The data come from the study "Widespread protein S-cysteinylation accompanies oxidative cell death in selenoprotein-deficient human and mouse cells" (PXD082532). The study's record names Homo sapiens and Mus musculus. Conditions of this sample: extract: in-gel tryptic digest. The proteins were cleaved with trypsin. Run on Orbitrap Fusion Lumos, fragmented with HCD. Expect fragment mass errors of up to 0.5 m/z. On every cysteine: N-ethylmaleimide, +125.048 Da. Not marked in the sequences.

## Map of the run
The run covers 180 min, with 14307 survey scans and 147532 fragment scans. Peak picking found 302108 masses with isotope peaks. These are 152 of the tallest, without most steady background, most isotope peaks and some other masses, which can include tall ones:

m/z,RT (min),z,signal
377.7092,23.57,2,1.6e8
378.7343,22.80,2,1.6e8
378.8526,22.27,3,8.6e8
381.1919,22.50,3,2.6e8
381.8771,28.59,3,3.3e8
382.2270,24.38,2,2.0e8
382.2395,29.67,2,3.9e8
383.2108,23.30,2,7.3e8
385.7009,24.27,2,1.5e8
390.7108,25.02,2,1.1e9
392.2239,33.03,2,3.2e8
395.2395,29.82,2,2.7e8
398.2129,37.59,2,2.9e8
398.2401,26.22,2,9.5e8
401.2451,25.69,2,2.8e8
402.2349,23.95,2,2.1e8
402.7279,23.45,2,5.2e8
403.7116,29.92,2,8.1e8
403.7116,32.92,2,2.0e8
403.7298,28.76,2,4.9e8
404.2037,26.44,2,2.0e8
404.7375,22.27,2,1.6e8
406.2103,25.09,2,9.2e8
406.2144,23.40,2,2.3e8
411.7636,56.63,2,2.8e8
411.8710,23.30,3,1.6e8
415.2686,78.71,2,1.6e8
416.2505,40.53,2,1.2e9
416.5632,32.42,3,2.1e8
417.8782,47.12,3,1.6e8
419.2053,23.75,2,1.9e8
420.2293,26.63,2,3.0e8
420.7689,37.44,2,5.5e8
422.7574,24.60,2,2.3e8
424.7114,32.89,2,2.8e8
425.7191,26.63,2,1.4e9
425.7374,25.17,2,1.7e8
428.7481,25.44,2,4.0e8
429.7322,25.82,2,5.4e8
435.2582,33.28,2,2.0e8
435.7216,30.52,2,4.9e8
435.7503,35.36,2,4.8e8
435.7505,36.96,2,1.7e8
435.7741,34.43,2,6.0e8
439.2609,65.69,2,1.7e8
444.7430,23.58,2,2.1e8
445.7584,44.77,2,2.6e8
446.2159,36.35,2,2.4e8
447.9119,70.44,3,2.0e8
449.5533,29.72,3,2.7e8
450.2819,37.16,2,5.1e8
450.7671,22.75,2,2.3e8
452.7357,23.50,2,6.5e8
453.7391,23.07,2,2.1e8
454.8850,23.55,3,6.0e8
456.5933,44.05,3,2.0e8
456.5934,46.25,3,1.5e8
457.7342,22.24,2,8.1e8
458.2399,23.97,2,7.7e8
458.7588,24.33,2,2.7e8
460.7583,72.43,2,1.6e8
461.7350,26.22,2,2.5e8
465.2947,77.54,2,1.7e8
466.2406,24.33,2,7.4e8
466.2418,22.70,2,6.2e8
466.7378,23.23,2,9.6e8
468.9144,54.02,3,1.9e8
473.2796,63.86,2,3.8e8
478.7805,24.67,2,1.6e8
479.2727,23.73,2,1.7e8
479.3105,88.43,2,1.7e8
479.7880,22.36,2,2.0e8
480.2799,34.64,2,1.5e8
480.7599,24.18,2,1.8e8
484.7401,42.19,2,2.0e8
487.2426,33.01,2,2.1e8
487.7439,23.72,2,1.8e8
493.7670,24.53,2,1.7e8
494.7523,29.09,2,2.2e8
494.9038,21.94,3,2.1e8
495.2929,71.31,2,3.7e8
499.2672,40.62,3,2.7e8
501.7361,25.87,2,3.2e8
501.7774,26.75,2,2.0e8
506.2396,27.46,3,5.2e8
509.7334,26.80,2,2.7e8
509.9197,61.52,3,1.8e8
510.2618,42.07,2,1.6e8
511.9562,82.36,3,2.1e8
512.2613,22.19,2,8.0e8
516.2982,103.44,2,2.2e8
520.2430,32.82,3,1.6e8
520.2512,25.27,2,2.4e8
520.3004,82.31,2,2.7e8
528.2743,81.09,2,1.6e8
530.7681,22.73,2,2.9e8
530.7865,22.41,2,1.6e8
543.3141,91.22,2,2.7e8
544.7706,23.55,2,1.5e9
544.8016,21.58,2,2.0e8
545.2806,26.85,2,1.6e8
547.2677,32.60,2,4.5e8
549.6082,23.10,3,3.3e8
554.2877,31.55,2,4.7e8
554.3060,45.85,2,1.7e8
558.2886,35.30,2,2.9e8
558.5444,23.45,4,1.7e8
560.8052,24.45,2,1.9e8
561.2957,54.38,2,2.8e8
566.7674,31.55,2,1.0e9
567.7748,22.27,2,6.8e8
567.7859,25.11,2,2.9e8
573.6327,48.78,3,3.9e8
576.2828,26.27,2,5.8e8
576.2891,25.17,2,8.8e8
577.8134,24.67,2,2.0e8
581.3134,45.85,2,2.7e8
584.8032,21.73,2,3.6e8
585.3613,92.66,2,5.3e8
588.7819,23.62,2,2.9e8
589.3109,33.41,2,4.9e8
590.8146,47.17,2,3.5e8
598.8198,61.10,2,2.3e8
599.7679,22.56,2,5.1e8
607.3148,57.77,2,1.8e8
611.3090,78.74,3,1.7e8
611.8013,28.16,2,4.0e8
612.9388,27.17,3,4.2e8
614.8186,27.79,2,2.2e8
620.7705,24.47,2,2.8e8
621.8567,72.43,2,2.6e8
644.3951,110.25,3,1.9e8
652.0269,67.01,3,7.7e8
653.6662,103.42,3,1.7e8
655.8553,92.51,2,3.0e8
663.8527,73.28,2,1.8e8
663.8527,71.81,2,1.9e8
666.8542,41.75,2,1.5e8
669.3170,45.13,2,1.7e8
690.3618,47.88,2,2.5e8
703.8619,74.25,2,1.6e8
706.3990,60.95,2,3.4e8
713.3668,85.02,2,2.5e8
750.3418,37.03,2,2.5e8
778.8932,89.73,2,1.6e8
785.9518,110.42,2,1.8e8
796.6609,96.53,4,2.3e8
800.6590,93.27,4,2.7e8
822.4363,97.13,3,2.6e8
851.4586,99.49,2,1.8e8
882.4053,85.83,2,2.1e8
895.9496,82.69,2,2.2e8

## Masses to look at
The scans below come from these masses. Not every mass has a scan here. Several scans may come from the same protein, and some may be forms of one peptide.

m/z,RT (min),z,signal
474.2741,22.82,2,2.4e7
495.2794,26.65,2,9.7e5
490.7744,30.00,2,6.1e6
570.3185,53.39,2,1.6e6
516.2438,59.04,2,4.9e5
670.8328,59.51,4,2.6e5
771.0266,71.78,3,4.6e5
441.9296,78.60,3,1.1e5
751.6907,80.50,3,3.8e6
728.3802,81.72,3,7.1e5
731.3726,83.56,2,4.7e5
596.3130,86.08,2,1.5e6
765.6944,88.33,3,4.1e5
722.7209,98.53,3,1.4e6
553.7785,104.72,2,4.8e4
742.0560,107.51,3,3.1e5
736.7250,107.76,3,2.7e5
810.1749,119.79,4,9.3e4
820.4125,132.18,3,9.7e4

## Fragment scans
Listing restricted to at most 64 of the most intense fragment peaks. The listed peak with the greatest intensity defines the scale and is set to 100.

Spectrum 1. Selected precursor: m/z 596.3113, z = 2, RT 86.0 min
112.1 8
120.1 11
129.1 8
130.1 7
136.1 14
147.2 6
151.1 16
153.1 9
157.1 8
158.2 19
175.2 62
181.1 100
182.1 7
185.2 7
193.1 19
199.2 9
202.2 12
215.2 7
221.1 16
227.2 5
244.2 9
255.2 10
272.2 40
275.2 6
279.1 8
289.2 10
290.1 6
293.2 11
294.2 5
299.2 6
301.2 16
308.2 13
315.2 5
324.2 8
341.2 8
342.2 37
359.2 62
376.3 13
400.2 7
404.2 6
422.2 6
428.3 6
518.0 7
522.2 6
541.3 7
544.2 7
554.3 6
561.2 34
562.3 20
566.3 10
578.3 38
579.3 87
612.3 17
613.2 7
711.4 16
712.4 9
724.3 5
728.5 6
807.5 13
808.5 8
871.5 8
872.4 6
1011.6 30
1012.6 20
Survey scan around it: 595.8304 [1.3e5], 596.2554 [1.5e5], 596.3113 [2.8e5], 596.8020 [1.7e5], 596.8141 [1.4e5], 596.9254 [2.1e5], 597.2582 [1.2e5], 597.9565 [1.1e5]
First choice: LSASANM[Oxidation]AAALR
Reliability: weak, 50%
Other candidates: anything else - weak, 50%
Peak identities:
359.2 → y3 or b4
175.2 → y1
272.2 → b3
158.2 → y1-NH3
244.2 → a3
157.1 → y1-H2O
544.2 → b6

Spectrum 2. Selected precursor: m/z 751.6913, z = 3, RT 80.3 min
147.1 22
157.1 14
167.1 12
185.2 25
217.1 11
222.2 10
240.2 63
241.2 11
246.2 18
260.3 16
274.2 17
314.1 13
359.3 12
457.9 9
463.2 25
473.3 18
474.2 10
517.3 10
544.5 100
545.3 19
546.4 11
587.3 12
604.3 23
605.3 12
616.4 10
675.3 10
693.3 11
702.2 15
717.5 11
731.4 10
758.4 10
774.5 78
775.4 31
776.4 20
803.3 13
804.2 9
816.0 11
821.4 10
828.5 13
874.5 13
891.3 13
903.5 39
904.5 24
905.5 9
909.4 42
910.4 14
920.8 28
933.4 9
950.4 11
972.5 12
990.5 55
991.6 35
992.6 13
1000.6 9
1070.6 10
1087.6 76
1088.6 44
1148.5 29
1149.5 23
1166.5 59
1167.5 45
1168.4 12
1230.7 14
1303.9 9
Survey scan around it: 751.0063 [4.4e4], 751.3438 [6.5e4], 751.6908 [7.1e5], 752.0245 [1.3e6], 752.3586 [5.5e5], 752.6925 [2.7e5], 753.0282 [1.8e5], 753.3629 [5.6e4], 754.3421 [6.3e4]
First choice: EKPSYDTETDPSEGLMNVLK
Reliability: very strong, 99%
Peak identities:
544.5 → y10^2
774.5 → y7
1087.6 → y10
240.2 → b2-H2O
1166.5 → b10
990.5 → y9
1167.5 → b10 isotope
1088.6 → y10 isotope
903.5 → y8
991.6 → y9 isotope
775.4 → y7 isotope
1148.5 → b10-H2O
904.5 → y8 isotope
1149.5 → b10-H2O isotope
604.3 → y5
147.1 → y1
473.3 → y4
260.3 → y2
803.3 → b7-H2O
891.3 → b16^2
359.3 → y3
972.5 → y9-H2O
587.3 → b5-H2O or y5-NH3
950.4 → b8
717.5 → y6
816.0 → y15-H2O^2
1070.6 → y10-NH3
731.4 → b13-H2O^2
758.4 → y14-H2O^2
821.4 → b7
933.4 → b8-NH3

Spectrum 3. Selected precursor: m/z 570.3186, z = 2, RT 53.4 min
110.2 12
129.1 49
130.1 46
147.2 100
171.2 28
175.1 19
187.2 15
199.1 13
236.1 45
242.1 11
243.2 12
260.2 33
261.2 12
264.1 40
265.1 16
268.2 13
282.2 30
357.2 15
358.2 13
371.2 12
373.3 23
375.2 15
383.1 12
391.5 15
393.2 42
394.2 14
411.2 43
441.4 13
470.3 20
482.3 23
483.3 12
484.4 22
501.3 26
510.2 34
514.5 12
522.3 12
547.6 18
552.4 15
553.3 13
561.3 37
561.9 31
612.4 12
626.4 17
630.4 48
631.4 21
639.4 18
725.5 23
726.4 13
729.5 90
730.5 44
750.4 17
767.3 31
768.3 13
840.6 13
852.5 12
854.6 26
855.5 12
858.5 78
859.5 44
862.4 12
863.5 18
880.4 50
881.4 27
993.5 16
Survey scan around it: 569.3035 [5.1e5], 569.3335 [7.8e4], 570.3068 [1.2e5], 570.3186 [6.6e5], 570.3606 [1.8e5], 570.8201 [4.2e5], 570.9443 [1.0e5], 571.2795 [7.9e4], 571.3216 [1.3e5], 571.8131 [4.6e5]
First choice: [Acetyl]-EPAGLEQILK
Reliability: very strong, 99%
Peak identities:
147.2 → y1
880.4 → b8
129.1 → y1-H2O
630.4 → y5
561.3 → precursor-H2O^2
510.2 → b5
260.2 → y2
767.3 → b7
881.4 → b8 isotope
501.3 → y4
482.3 → a5
373.3 → y3
725.5 → y6-H2O
631.4 → y5 isotope
639.4 → b6
863.5 → b8-NH3
750.4 → b7-NH3
993.5 → b9
768.3 → b7 isotope
243.2 → y2-NH3
852.5 → a8
862.4 → b8-H2O
612.4 → y5-H2O
242.1 → y2-H2O

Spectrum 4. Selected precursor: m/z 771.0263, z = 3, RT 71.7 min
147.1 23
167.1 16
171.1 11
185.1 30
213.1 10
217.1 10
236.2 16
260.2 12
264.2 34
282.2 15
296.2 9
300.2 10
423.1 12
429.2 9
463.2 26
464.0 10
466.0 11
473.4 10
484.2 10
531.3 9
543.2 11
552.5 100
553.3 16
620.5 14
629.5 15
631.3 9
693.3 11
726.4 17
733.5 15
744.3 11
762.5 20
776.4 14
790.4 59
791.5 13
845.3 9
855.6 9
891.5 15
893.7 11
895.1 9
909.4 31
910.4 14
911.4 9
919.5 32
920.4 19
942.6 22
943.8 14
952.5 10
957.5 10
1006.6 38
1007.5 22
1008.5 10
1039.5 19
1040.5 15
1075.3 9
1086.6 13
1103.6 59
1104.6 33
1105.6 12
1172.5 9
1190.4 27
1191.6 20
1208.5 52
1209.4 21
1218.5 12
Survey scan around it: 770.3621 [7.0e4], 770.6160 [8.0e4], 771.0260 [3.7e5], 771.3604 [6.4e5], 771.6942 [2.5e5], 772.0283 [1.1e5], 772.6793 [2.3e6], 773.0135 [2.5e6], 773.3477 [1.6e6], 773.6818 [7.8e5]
Compared with scan 2, this peptide measures about 58.01 Da heavier. Recurring here: scan 2's y1, y2 and y4.
First choice: [Acetyl]-EKPSYDTETDPSEGLM[Oxidation]NVLK
Reliability: moderate, 80%
Other candidates: anything else - very weak, 20%
Peak identities:
552.5 → y10^2
1103.6 → y10
790.4 → y7
1208.5 → b10
1006.6 → y9 or y18^2
1104.6 → y10 isotope
919.5 → y8
147.1 → y1
1209.4 → b10 isotope
762.5 → b6
920.4 → y8 isotope
733.5 → y6
282.2 → b2-H2O
791.5 → y7 isotope
1086.6 → y10-NH3
1218.5 → y11
260.2 → y2
744.3 → b6-H2O
473.4 → y4
300.2 → b2
484.2 → b4
845.3 → b7-H2O

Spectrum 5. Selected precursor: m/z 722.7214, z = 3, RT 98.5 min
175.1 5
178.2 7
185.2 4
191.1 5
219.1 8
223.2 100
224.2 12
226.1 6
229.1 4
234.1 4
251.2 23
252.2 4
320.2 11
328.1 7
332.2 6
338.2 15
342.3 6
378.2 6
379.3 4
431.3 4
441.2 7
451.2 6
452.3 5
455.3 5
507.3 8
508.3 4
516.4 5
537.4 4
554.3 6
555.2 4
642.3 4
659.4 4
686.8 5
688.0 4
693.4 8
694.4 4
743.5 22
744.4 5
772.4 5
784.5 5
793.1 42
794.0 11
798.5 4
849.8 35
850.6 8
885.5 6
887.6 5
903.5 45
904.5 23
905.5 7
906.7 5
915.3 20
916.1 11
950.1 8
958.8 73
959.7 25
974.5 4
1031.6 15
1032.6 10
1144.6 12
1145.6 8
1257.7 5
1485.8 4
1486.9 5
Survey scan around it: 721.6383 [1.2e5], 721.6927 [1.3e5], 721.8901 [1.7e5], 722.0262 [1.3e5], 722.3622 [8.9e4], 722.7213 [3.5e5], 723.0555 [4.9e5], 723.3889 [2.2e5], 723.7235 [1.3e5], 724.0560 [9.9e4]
First choice: SYSMIVNNLLKPISVEGSSK
Reliability: very strong, 99%
Peak identities:
223.2 → a2
958.8 → y18^2
903.5 → y9
793.1 → y15^2
849.8 → y16^2
251.2 → b2
904.5 → y9 isotope
743.5 → y14^2
915.3 → y17^2
1031.6 → y10
338.2 → b3
1144.6 → y11
320.2 → b3-H2O
1032.6 → y10 isotope
693.4 → y7
507.3 → y5
1145.6 → y11 isotope
441.2 → a4
451.2 → b4-H2O
554.3 → a5
885.5 → y9-H2O
378.2 → y4
516.4 → y10^2
1257.7 → y12
1486.9 → y14 isotope
234.1 → y2
1485.8 → y14
694.4 → y7 isotope

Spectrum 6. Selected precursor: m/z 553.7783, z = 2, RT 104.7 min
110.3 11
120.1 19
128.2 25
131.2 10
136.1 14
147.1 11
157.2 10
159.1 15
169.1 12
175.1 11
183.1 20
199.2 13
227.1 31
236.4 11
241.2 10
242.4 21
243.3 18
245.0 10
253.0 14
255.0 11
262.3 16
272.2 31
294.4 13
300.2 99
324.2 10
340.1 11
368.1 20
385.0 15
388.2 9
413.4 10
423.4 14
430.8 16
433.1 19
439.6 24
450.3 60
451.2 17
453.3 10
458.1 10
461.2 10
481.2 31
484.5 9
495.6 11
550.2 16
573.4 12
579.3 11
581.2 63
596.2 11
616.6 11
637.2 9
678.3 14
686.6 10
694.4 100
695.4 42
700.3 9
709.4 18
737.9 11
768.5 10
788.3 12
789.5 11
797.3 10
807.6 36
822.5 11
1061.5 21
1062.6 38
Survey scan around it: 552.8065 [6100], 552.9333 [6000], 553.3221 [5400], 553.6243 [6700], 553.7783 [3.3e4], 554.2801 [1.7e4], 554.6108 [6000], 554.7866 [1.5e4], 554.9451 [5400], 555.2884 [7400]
First choice: CAILMFQR
Reliability: very strong, 99%
Peak identities:
694.4 → y5
300.2 → b2
581.2 → y4
450.3 → y3
695.4 → y5 isotope
807.6 → y6
272.2 → a2
120.1 → immonium F
451.2 → y3 isotope
175.1 → y1
157.2 → y1-H2O

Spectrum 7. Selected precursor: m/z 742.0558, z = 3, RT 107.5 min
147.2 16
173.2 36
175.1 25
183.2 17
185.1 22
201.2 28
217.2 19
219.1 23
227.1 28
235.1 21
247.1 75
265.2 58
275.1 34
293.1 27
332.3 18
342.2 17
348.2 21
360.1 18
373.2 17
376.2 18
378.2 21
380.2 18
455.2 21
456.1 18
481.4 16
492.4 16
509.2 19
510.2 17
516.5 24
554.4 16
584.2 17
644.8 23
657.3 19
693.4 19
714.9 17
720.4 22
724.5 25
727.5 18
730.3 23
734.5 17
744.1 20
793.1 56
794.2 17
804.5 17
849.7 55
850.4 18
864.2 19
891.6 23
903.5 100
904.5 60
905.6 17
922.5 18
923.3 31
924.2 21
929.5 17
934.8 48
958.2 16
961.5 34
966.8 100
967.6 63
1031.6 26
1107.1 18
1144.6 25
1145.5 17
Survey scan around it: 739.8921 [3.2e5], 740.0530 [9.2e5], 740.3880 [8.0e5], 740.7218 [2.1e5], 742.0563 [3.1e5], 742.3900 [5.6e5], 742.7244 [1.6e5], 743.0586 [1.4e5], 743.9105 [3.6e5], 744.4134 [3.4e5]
Against scan 5, the neutral mass is about 58.00 Da heavier. Shared peaks include that scan's y4, y7, y9, y10, y10^2, y11, y15^2 and y16^2.
First choice: [Acetyl]-SYSM[Oxidation]IVNNLLKPISVEGSSK
Reliability: strong, 85%
Other candidates: anything else - very weak, 15%
Peak identities:
903.5 → y9
966.8 → y18^2
904.5 → y9 isotope
265.2 → a2
793.1 → y15^2
849.7 → y16^2
275.1 → b2-H2O
923.3 → y17^2
293.1 → b2
1031.6 → y10
1144.6 → y11
516.5 → y10^2
378.2 → y4
693.4 → y7
217.2 → y2-NH3
509.2 → b4-H2O
380.2 → b3
1145.5 → y11 isotope
147.2 → y1

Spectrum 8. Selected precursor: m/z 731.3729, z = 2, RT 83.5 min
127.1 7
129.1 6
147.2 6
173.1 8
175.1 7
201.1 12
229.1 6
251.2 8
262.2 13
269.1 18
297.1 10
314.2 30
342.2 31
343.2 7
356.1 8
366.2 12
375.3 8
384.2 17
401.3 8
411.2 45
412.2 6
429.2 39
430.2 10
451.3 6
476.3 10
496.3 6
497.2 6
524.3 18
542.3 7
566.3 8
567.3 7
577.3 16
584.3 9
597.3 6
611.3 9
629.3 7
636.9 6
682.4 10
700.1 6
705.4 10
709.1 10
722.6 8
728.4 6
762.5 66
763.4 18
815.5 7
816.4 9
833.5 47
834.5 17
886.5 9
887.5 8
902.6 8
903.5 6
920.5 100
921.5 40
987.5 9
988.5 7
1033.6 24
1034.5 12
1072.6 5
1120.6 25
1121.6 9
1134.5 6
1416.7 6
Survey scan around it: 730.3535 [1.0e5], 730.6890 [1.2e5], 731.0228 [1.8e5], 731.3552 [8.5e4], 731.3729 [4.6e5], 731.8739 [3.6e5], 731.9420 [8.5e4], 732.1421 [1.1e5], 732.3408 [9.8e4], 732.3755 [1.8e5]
First choice: CLSLSAGQTTLSR
Reliability: very strong, 99%
Peak identities:
920.5 → y9
762.5 → y7
833.5 → y8
411.2 → b3-H2O
921.5 → y9 isotope
429.2 → b3
342.2 → b2
314.2 → a2
1120.6 → y11
1033.6 → y10
763.4 → y7 isotope
524.3 → b4-H2O
834.5 → y8 isotope
577.3 → y5
262.2 → y2
201.1 → a1
1034.5 → y10 isotope
476.3 → y4
705.4 → y6
682.4 → b6-H2O
430.2 → b3 isotope
816.4 → y8-NH3
1121.6 → y11 isotope
611.3 → b5-H2O
375.3 → y3
902.6 → y9-H2O
722.6 → precursor-H2O^2
401.3 → a3
815.5 → y8-H2O
175.1 → y1
542.3 → b4
629.3 → b5

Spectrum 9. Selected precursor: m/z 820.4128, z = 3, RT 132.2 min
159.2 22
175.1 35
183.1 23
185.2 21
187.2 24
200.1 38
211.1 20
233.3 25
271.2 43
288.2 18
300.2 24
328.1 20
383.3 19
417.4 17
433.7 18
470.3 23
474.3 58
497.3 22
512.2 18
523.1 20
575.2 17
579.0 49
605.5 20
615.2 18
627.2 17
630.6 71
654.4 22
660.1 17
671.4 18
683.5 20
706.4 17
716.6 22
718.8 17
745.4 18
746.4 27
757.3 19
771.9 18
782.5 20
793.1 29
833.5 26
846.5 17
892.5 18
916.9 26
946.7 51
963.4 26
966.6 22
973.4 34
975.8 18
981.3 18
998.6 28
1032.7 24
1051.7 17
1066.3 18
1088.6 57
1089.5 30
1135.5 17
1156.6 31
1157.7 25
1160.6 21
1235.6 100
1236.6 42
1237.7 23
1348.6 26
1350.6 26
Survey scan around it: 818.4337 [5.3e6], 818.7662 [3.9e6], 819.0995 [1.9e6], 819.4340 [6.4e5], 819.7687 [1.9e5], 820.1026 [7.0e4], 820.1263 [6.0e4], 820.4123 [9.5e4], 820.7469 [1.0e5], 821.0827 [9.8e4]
First choice: AQALLADVDTLLFDCDGVLWR
Reliability: very strong, 99%
Peak identities:
1235.6 → y9
630.6 → y5
474.3 → y3
1088.6 → y8
946.7 → y15^2
271.2 → b3
1236.6 → y9 isotope
200.1 → b2
175.1 → y1
973.4 → y7
1089.5 → y8 isotope
998.6 → b10
1348.6 → y10
183.1 → b2-NH3
159.2 → immonium W
497.3 → b5
683.5 → b7
782.5 → b8
745.4 → y6

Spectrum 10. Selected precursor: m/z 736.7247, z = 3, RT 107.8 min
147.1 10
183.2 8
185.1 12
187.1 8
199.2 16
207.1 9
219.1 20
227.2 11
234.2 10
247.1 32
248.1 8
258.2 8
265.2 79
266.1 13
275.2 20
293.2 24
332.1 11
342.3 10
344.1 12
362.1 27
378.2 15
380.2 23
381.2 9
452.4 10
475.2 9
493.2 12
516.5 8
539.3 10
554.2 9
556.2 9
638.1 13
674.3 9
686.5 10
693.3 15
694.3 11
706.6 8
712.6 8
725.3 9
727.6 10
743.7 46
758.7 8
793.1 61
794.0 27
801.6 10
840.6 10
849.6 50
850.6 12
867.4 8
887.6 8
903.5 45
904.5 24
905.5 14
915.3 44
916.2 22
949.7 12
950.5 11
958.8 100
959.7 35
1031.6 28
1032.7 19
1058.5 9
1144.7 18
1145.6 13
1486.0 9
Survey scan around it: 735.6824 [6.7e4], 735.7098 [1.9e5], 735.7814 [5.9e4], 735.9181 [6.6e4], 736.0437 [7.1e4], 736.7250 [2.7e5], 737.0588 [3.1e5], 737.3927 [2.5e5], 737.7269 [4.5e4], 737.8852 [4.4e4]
Against scan 7, the neutral mass is about 15.99 Da lighter. The peaks in common include scan 7's y1, y4, y7, y9, y10^2, y11, y15^2 and y16^2. Moved by the same mass, divided by the ion's charge: scan 7's y17^2 to 915.3, y18^2 to 958.8.
First choice: [Acetyl]-SYSMIVNNLLKPISVEGSSK
Reliability: moderate, 75%
Other candidates: anything else - very weak, 25%
Peak identities:
958.8 → y18^2
265.2 → a2
793.1 → y15^2
849.6 → y16^2
743.7 → y14^2
903.5 → y9
915.3 → y17^2
1031.6 → y10 or b19^2
362.1 → b3-H2O
904.5 → y9 isotope
293.2 → b2
380.2 → b3
275.2 → b2-H2O
1144.7 → y11
693.3 → y7
378.2 → y4
1145.6 → y11 isotope
949.7 → y18-H2O^2
493.2 → b4-H2O
234.2 → y2
840.6 → y16-H2O^2
686.5 → y13^2
147.1 → y1
1486.0 → y14
516.5 → y10^2
758.7 → b13^2

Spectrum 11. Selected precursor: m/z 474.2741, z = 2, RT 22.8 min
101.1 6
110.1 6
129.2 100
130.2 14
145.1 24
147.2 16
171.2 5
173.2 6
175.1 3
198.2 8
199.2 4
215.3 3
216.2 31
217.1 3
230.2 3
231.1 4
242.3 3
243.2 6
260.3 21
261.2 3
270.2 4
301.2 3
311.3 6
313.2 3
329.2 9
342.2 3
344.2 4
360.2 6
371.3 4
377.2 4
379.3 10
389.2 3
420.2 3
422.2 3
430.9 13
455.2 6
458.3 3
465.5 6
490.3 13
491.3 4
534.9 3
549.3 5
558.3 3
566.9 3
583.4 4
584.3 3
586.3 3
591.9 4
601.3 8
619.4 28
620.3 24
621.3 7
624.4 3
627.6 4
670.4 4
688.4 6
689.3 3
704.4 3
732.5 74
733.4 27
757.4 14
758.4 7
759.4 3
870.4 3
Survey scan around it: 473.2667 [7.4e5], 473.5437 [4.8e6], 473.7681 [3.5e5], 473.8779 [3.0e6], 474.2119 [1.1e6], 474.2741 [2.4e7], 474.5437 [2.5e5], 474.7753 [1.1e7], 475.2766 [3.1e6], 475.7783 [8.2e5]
First choice: SKIETEIK
Reliability: moderate, 70%
Other candidates: SKIETELK - very weak, 30%
The I/L forms fit the peaks equally well.
Peak identities, taking the likeliest candidate:
129.2 → y1-H2O
732.5 → y6
216.2 → b2
619.4 → y5
733.4 → y6 isotope
260.3 → y2
147.2 → y1
430.9 → y7^2
490.3 → y4
329.2 → b3
198.2 → b2-H2O
601.3 → y5-H2O
243.2 → y2-NH3
311.3 → b3-H2O
688.4 → b6
491.3 → y4 isotope
670.4 → b6-H2O
371.3 → y3-H2O
242.3 → y2-H2O
458.3 → b4
689.3 → b6 isotope
301.2 → a3
389.2 → y3

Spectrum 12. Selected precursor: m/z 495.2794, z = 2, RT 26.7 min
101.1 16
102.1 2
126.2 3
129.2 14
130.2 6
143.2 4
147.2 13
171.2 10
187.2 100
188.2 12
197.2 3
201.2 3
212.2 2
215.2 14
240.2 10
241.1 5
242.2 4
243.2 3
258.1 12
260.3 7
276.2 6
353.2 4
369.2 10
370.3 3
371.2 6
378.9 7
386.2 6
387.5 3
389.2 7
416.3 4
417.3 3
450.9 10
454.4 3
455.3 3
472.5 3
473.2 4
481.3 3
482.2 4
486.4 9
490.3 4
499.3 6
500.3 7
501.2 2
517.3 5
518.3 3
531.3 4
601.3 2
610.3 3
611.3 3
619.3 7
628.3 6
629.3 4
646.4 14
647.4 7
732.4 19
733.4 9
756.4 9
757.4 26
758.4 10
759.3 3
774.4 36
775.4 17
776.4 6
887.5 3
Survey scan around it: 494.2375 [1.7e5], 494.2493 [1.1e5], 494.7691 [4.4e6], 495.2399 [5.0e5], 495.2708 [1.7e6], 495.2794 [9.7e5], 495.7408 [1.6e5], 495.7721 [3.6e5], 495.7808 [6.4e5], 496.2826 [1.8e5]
First choice: [Acetyl]-SKIETEIK
Reliability: moderate, 75%
Other candidates: KETLEELK - very weak, 5%; anything else - very weak, 20%
Another sequence also explains some of the peaks.
Peak identities, taking the likeliest candidate:
732.4 → y6
129.2 → y1-H2O
147.2 → y1
258.1 → b2
240.2 → b2-H2O
733.4 → y6 isotope
486.4 → precursor-H2O^2
389.2 → y3
619.3 → y5
260.3 → y2
500.3 → b4
482.2 → b4-H2O
353.2 → b3-H2O
490.3 → y4
501.2 → b4 isotope

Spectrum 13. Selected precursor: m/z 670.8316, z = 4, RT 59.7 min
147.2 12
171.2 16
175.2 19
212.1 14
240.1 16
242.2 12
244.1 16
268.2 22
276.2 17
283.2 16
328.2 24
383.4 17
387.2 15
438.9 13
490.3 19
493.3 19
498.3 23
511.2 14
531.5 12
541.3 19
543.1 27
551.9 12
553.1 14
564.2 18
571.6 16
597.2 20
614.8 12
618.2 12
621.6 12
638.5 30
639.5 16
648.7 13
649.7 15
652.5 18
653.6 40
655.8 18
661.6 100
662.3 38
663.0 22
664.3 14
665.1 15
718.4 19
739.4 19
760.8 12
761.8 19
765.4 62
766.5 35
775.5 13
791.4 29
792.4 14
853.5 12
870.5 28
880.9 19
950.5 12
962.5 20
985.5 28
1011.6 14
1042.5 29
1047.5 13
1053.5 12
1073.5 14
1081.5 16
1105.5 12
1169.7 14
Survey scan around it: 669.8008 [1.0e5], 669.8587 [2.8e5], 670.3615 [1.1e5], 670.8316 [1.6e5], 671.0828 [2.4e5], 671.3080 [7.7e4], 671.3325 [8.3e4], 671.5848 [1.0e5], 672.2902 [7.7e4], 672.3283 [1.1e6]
First choice: M[Oxidation]KDVPGFLQQSQNSGPGQPAVWHR
Reliability: very strong, 99%
Peak identities:
765.4 → y6
653.6 → y12^2
766.5 → y6 isotope
791.4 → b7
1042.5 → b20^2
498.3 → y3
597.2 → y4
490.3 → b4
175.2 → y1
276.2 → b2
383.4 → y6^2
792.4 → b7 isotope
1047.5 → y9
760.8 → y14^2
950.5 → y8

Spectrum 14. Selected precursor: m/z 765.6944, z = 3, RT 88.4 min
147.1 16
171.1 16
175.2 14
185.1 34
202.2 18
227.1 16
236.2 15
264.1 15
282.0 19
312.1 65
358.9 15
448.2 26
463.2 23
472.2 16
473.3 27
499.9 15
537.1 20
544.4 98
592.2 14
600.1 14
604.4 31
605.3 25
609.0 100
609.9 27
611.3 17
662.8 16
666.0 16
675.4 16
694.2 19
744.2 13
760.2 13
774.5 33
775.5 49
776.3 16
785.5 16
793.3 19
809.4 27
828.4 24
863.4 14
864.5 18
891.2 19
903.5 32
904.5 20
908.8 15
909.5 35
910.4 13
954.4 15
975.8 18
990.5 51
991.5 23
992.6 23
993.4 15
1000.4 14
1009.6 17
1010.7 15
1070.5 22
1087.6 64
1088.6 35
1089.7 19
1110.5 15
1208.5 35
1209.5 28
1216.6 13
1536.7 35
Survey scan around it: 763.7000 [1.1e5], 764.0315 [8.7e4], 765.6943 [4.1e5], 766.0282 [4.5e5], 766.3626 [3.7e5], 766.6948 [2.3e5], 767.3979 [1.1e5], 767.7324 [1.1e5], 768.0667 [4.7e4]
Against scan 2, the neutral mass is about 42.01 Da heavier. Recurring here: scan 2's y1, y4, y5, y7, y8, y9, y10 and y10^2. Moved by the same mass: scan 2's b7 to 863.4, b10 to 1208.5.
First choice: [Acetyl]-EKPSYDTETDPSEGLMNVLK
Reliability: moderate, 65%
Other candidates: anything else - very weak, 35%
Peak identities:
544.4 → y10^2
1087.6 → y10
990.5 → y9
1208.5 → b10
1088.6 → y10 isotope
774.5 → y7
903.5 → y8
604.4 → y5
1209.5 → b10 isotope
473.3 → y4
991.5 → y9 isotope
904.5 → y8 isotope
1009.6 → b18-H2O^2
147.1 → y1
863.4 → b7
744.2 → b6-H2O

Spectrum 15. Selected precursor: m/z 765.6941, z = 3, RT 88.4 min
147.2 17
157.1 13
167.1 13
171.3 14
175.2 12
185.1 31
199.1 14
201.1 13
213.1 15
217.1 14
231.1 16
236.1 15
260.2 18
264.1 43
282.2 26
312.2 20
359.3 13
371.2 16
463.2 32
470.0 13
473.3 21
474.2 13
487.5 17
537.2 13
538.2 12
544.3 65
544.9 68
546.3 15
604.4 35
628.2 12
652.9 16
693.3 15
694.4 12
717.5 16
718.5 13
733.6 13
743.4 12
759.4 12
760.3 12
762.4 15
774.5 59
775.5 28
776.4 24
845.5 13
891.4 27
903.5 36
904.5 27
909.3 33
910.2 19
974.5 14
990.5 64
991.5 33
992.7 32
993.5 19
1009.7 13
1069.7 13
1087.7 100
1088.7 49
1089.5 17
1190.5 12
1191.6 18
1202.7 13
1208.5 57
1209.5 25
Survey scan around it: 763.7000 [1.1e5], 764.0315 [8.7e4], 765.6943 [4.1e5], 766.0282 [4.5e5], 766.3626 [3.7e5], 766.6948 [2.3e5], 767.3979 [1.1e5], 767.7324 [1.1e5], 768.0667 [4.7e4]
Relative to scan 2, the neutral mass is about 42.01 Da heavier. Shared peaks include that scan's y4, y5, y6, y7, y8, y9, y10 and y10^2. Moved by the same mass: that scan's b10 to 1208.5.
First choice: [Acetyl]-EKPSYDTETDPSEGLMNVLK
Reliability: weak, 60%
Other candidates: anything else - weak, 40%
Peak identities:
1087.7 → y10
544.3 → y10^2
990.5 → y9
774.5 → y7
1208.5 → b10
1088.7 → y10 isotope
903.5 → y8
604.4 → y5
991.5 → y9 isotope
775.5 → y7 isotope
282.2 → b2-H2O
1209.5 → b10 isotope
473.3 → y4
260.2 → y2
147.2 → y1
717.5 → y6
762.4 → b6
199.1 → b3^2
974.5 → b8-H2O
1009.7 → b18-H2O^2
845.5 → b7-H2O
359.3 → y3
1202.7 → y11
1190.5 → b10-H2O

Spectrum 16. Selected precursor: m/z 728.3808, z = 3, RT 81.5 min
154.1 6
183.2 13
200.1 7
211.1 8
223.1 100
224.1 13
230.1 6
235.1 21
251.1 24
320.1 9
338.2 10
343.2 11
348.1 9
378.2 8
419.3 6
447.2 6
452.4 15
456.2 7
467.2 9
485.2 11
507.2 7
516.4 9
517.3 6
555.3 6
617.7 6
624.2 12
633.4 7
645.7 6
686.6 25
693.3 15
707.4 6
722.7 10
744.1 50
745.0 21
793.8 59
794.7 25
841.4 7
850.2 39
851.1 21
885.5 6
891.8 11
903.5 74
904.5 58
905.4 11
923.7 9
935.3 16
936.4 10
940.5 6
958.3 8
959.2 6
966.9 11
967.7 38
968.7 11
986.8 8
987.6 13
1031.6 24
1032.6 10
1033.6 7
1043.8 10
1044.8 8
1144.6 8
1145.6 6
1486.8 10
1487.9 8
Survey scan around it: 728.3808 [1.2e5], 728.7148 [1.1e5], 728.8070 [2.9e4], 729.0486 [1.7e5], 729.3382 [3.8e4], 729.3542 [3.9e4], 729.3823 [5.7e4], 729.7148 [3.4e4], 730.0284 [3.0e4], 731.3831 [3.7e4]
Relative to scan 5, the neutral mass is about 16.98 Da heavier. Recurring here: scan 5's y4, y5, y7, y9, y10, y10^2, y11 and y16^2. Shifted by that mass, divided by the ion's charge: scan 5's y17^2 to 923.7.
First choice: SYSM[Oxidation]IVN[Deamidated]NLLKPISVEGSSK
Reliability: moderate, 65%
Other candidates: SYSM[Oxidation]IVNN[Deamidated]LLKPISVEGSSK - very weak, 30%
Localization is not certain.
Peak identities, taking the likeliest candidate:
223.1 → a2
903.5 → y9
793.8 → y15^2
744.1 → y14^2
850.2 → y16^2
686.6 → y13^2
1031.6 → y10
251.1 → b2
693.3 → y7
485.2 → b4
1032.6 → y10 isotope
722.7 → precursor-H2O^3
338.2 → b3
1486.8 → y14
516.4 → y10^2
467.2 → b4-H2O
320.1 → b3-H2O
923.7 → y17^2
378.2 → y4
1144.6 → y11
1487.9 → y14 isotope
507.2 → y5
885.5 → y9-H2O
1145.6 → y11 isotope

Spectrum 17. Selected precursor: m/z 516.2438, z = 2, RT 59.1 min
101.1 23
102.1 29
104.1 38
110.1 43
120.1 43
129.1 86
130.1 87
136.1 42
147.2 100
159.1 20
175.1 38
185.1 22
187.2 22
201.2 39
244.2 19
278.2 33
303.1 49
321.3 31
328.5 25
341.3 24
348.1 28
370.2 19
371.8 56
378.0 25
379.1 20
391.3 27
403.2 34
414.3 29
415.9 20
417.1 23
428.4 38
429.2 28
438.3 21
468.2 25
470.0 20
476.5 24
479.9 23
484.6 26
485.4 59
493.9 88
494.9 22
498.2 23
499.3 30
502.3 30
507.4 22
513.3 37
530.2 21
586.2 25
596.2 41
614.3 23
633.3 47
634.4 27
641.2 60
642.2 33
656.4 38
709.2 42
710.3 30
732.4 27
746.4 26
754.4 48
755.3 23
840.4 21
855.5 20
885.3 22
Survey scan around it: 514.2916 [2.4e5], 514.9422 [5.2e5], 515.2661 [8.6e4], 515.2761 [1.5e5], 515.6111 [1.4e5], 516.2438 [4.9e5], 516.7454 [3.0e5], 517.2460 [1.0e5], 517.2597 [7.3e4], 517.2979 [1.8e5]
First choice: CFHQLMK
Reliability: strong, 95%
Peak identities:
147.2 → y1
129.1 → y1-H2O
641.2 → b4
485.4 → a3
754.4 → b5
110.1 → immonium H
120.1 → immonium F
201.2 → a1
656.4 → y5
104.1 → immonium M
513.3 → b3
278.2 → y2
642.2 → b4 isotope
321.3 → b4^2
348.1 → a2
391.3 → y3
755.3 → b5 isotope
885.3 → b6
507.4 → precursor-H2O^2

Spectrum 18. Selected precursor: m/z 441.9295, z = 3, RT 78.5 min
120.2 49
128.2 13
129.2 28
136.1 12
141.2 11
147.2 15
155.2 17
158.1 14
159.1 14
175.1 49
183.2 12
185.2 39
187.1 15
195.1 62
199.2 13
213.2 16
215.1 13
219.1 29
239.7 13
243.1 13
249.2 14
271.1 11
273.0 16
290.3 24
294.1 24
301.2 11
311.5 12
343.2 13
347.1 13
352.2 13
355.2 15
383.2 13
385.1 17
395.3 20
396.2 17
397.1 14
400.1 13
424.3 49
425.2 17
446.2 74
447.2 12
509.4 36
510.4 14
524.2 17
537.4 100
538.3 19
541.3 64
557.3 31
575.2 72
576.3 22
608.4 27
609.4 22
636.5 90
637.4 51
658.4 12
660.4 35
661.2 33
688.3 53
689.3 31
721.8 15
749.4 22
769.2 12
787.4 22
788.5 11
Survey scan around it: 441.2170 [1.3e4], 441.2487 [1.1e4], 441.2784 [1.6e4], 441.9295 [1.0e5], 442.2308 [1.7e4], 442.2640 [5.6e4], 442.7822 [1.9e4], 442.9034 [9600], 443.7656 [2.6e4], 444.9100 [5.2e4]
First choice: [Delta:H(2)C(2)]-RGALIVLEGVDR
Reliability: strong, 85%
Other candidates: anything else - very weak, 15%
Peak identities:
537.4 → b5
636.5 → b6
446.2 → y4
575.2 → y5
195.1 → y3^2
688.3 → y6
424.3 → b4
175.1 → y1
689.3 → y6 isotope
290.3 → y2
787.4 → y7
576.3 → y5 isotope
538.3 → b5 isotope
425.2 → b4 isotope
155.2 → a1
158.1 → y1-NH3
447.2 → y4 isotope
183.2 → b1
788.5 → y7 isotope

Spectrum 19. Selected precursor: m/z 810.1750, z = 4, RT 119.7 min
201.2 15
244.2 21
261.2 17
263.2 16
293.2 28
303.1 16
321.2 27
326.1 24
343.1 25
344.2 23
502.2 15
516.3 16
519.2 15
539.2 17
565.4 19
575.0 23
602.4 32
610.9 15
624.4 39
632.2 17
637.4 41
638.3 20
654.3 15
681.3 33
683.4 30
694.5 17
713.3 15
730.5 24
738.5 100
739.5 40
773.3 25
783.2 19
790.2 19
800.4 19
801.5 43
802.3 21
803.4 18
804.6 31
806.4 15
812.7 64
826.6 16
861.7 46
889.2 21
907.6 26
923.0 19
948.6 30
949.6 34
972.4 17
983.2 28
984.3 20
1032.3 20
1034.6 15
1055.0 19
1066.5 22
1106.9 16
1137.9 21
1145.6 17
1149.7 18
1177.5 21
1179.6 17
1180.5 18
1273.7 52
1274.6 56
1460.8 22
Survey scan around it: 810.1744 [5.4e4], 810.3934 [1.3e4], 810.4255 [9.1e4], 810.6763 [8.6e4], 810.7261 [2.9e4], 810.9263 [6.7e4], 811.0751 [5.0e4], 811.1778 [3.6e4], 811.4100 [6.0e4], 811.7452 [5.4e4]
First choice: KLWHQLTLQVLDFVQDPCFAQGDGLIK
Reliability: very strong, 99%
Peak identities:
738.5 → b12^2
1273.7 → y11
861.7 → b14^2
801.5 → y8
637.4 → y11^2
624.4 → b10^2
681.3 → b11^2
602.4 → y6
948.6 → y9
983.2 → b16^2
907.6 → b7
730.5 → y7
575.0 → b9^2 or b14^3
565.4 → b4
1145.6 → b18^2
806.4 → b6

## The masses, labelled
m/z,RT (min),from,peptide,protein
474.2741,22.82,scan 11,SKIETEIK (I or L uncertain),CACYBP
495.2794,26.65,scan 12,[Acetyl]-SKIETEIK (uncertain),"CACYBP, if the peptide is right"
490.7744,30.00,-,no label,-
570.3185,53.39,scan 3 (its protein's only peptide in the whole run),[Acetyl]-EPAGLEQILK,Ipo4 (rests on one peptide)
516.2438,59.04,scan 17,CFHQLMK,DTYMK
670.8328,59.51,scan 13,M[Oxidation]KDVPGFLQQSQNSGPGQPAVWHR,PSMD13
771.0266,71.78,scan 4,[Acetyl]-EKPSYDTETDPSEGLM[Oxidation]NVLK (uncertain),"CACYBP, if the peptide is right"
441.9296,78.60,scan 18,[Delta:H(2)C(2)]-RGALIVLEGVDR,DTYMK
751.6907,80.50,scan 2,EKPSYDTETDPSEGLMNVLK,CACYBP
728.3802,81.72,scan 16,SYSM[Oxidation]IVN[Deamidated]NLLKPISVEGSSK (site uncertain),CACYBP
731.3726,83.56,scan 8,CLSLSAGQTTLSR,MCMBP
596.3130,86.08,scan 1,LSASANM[Oxidation]AAALR (uncertain),"Fech, if the peptide is right"
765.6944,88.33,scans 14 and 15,[Acetyl]-EKPSYDTETDPSEGLMNVLK (uncertain),"CACYBP, if the peptide is right"
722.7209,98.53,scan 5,SYSMIVNNLLKPISVEGSSK,CACYBP
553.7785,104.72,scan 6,CAILMFQR,DIMT1
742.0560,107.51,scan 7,[Acetyl]-SYSM[Oxidation]IVNNLLKPISVEGSSK,CACYBP
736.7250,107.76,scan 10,[Acetyl]-SYSMIVNNLLKPISVEGSSK (uncertain),"CACYBP, if the peptide is right"
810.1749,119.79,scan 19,KLWHQLTLQVLDFVQDPCFAQGDGLIK,PSMD13
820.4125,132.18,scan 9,AQALLADVDTLLFDCDGVLWR,PGP

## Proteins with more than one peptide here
- Scans 2, 5, 7, 11 and 16: 3 peptides of Calcyclin-binding protein (CACYBP, Q9HB71, Homo sapiens). These scans cover residues 34-41, 124-143 and 177-196 of its 228 residues. Scans 4, 10, 12, 14 and 15 may belong here too.
- Scans 13 and 19: 2 peptides of 26S proteasome non-ATPase regulatory subunit 13 (PSMD13, Q9UNM6, Homo sapiens). These scans cover residues 1-24 and 32-58 of its 376 residues.
- Scans 17 and 18: 2 peptides of Thymidylate kinase (DTYMK, P23919, Homo sapiens). These scans cover residues 5-16 and 163-169 of its 212 residues.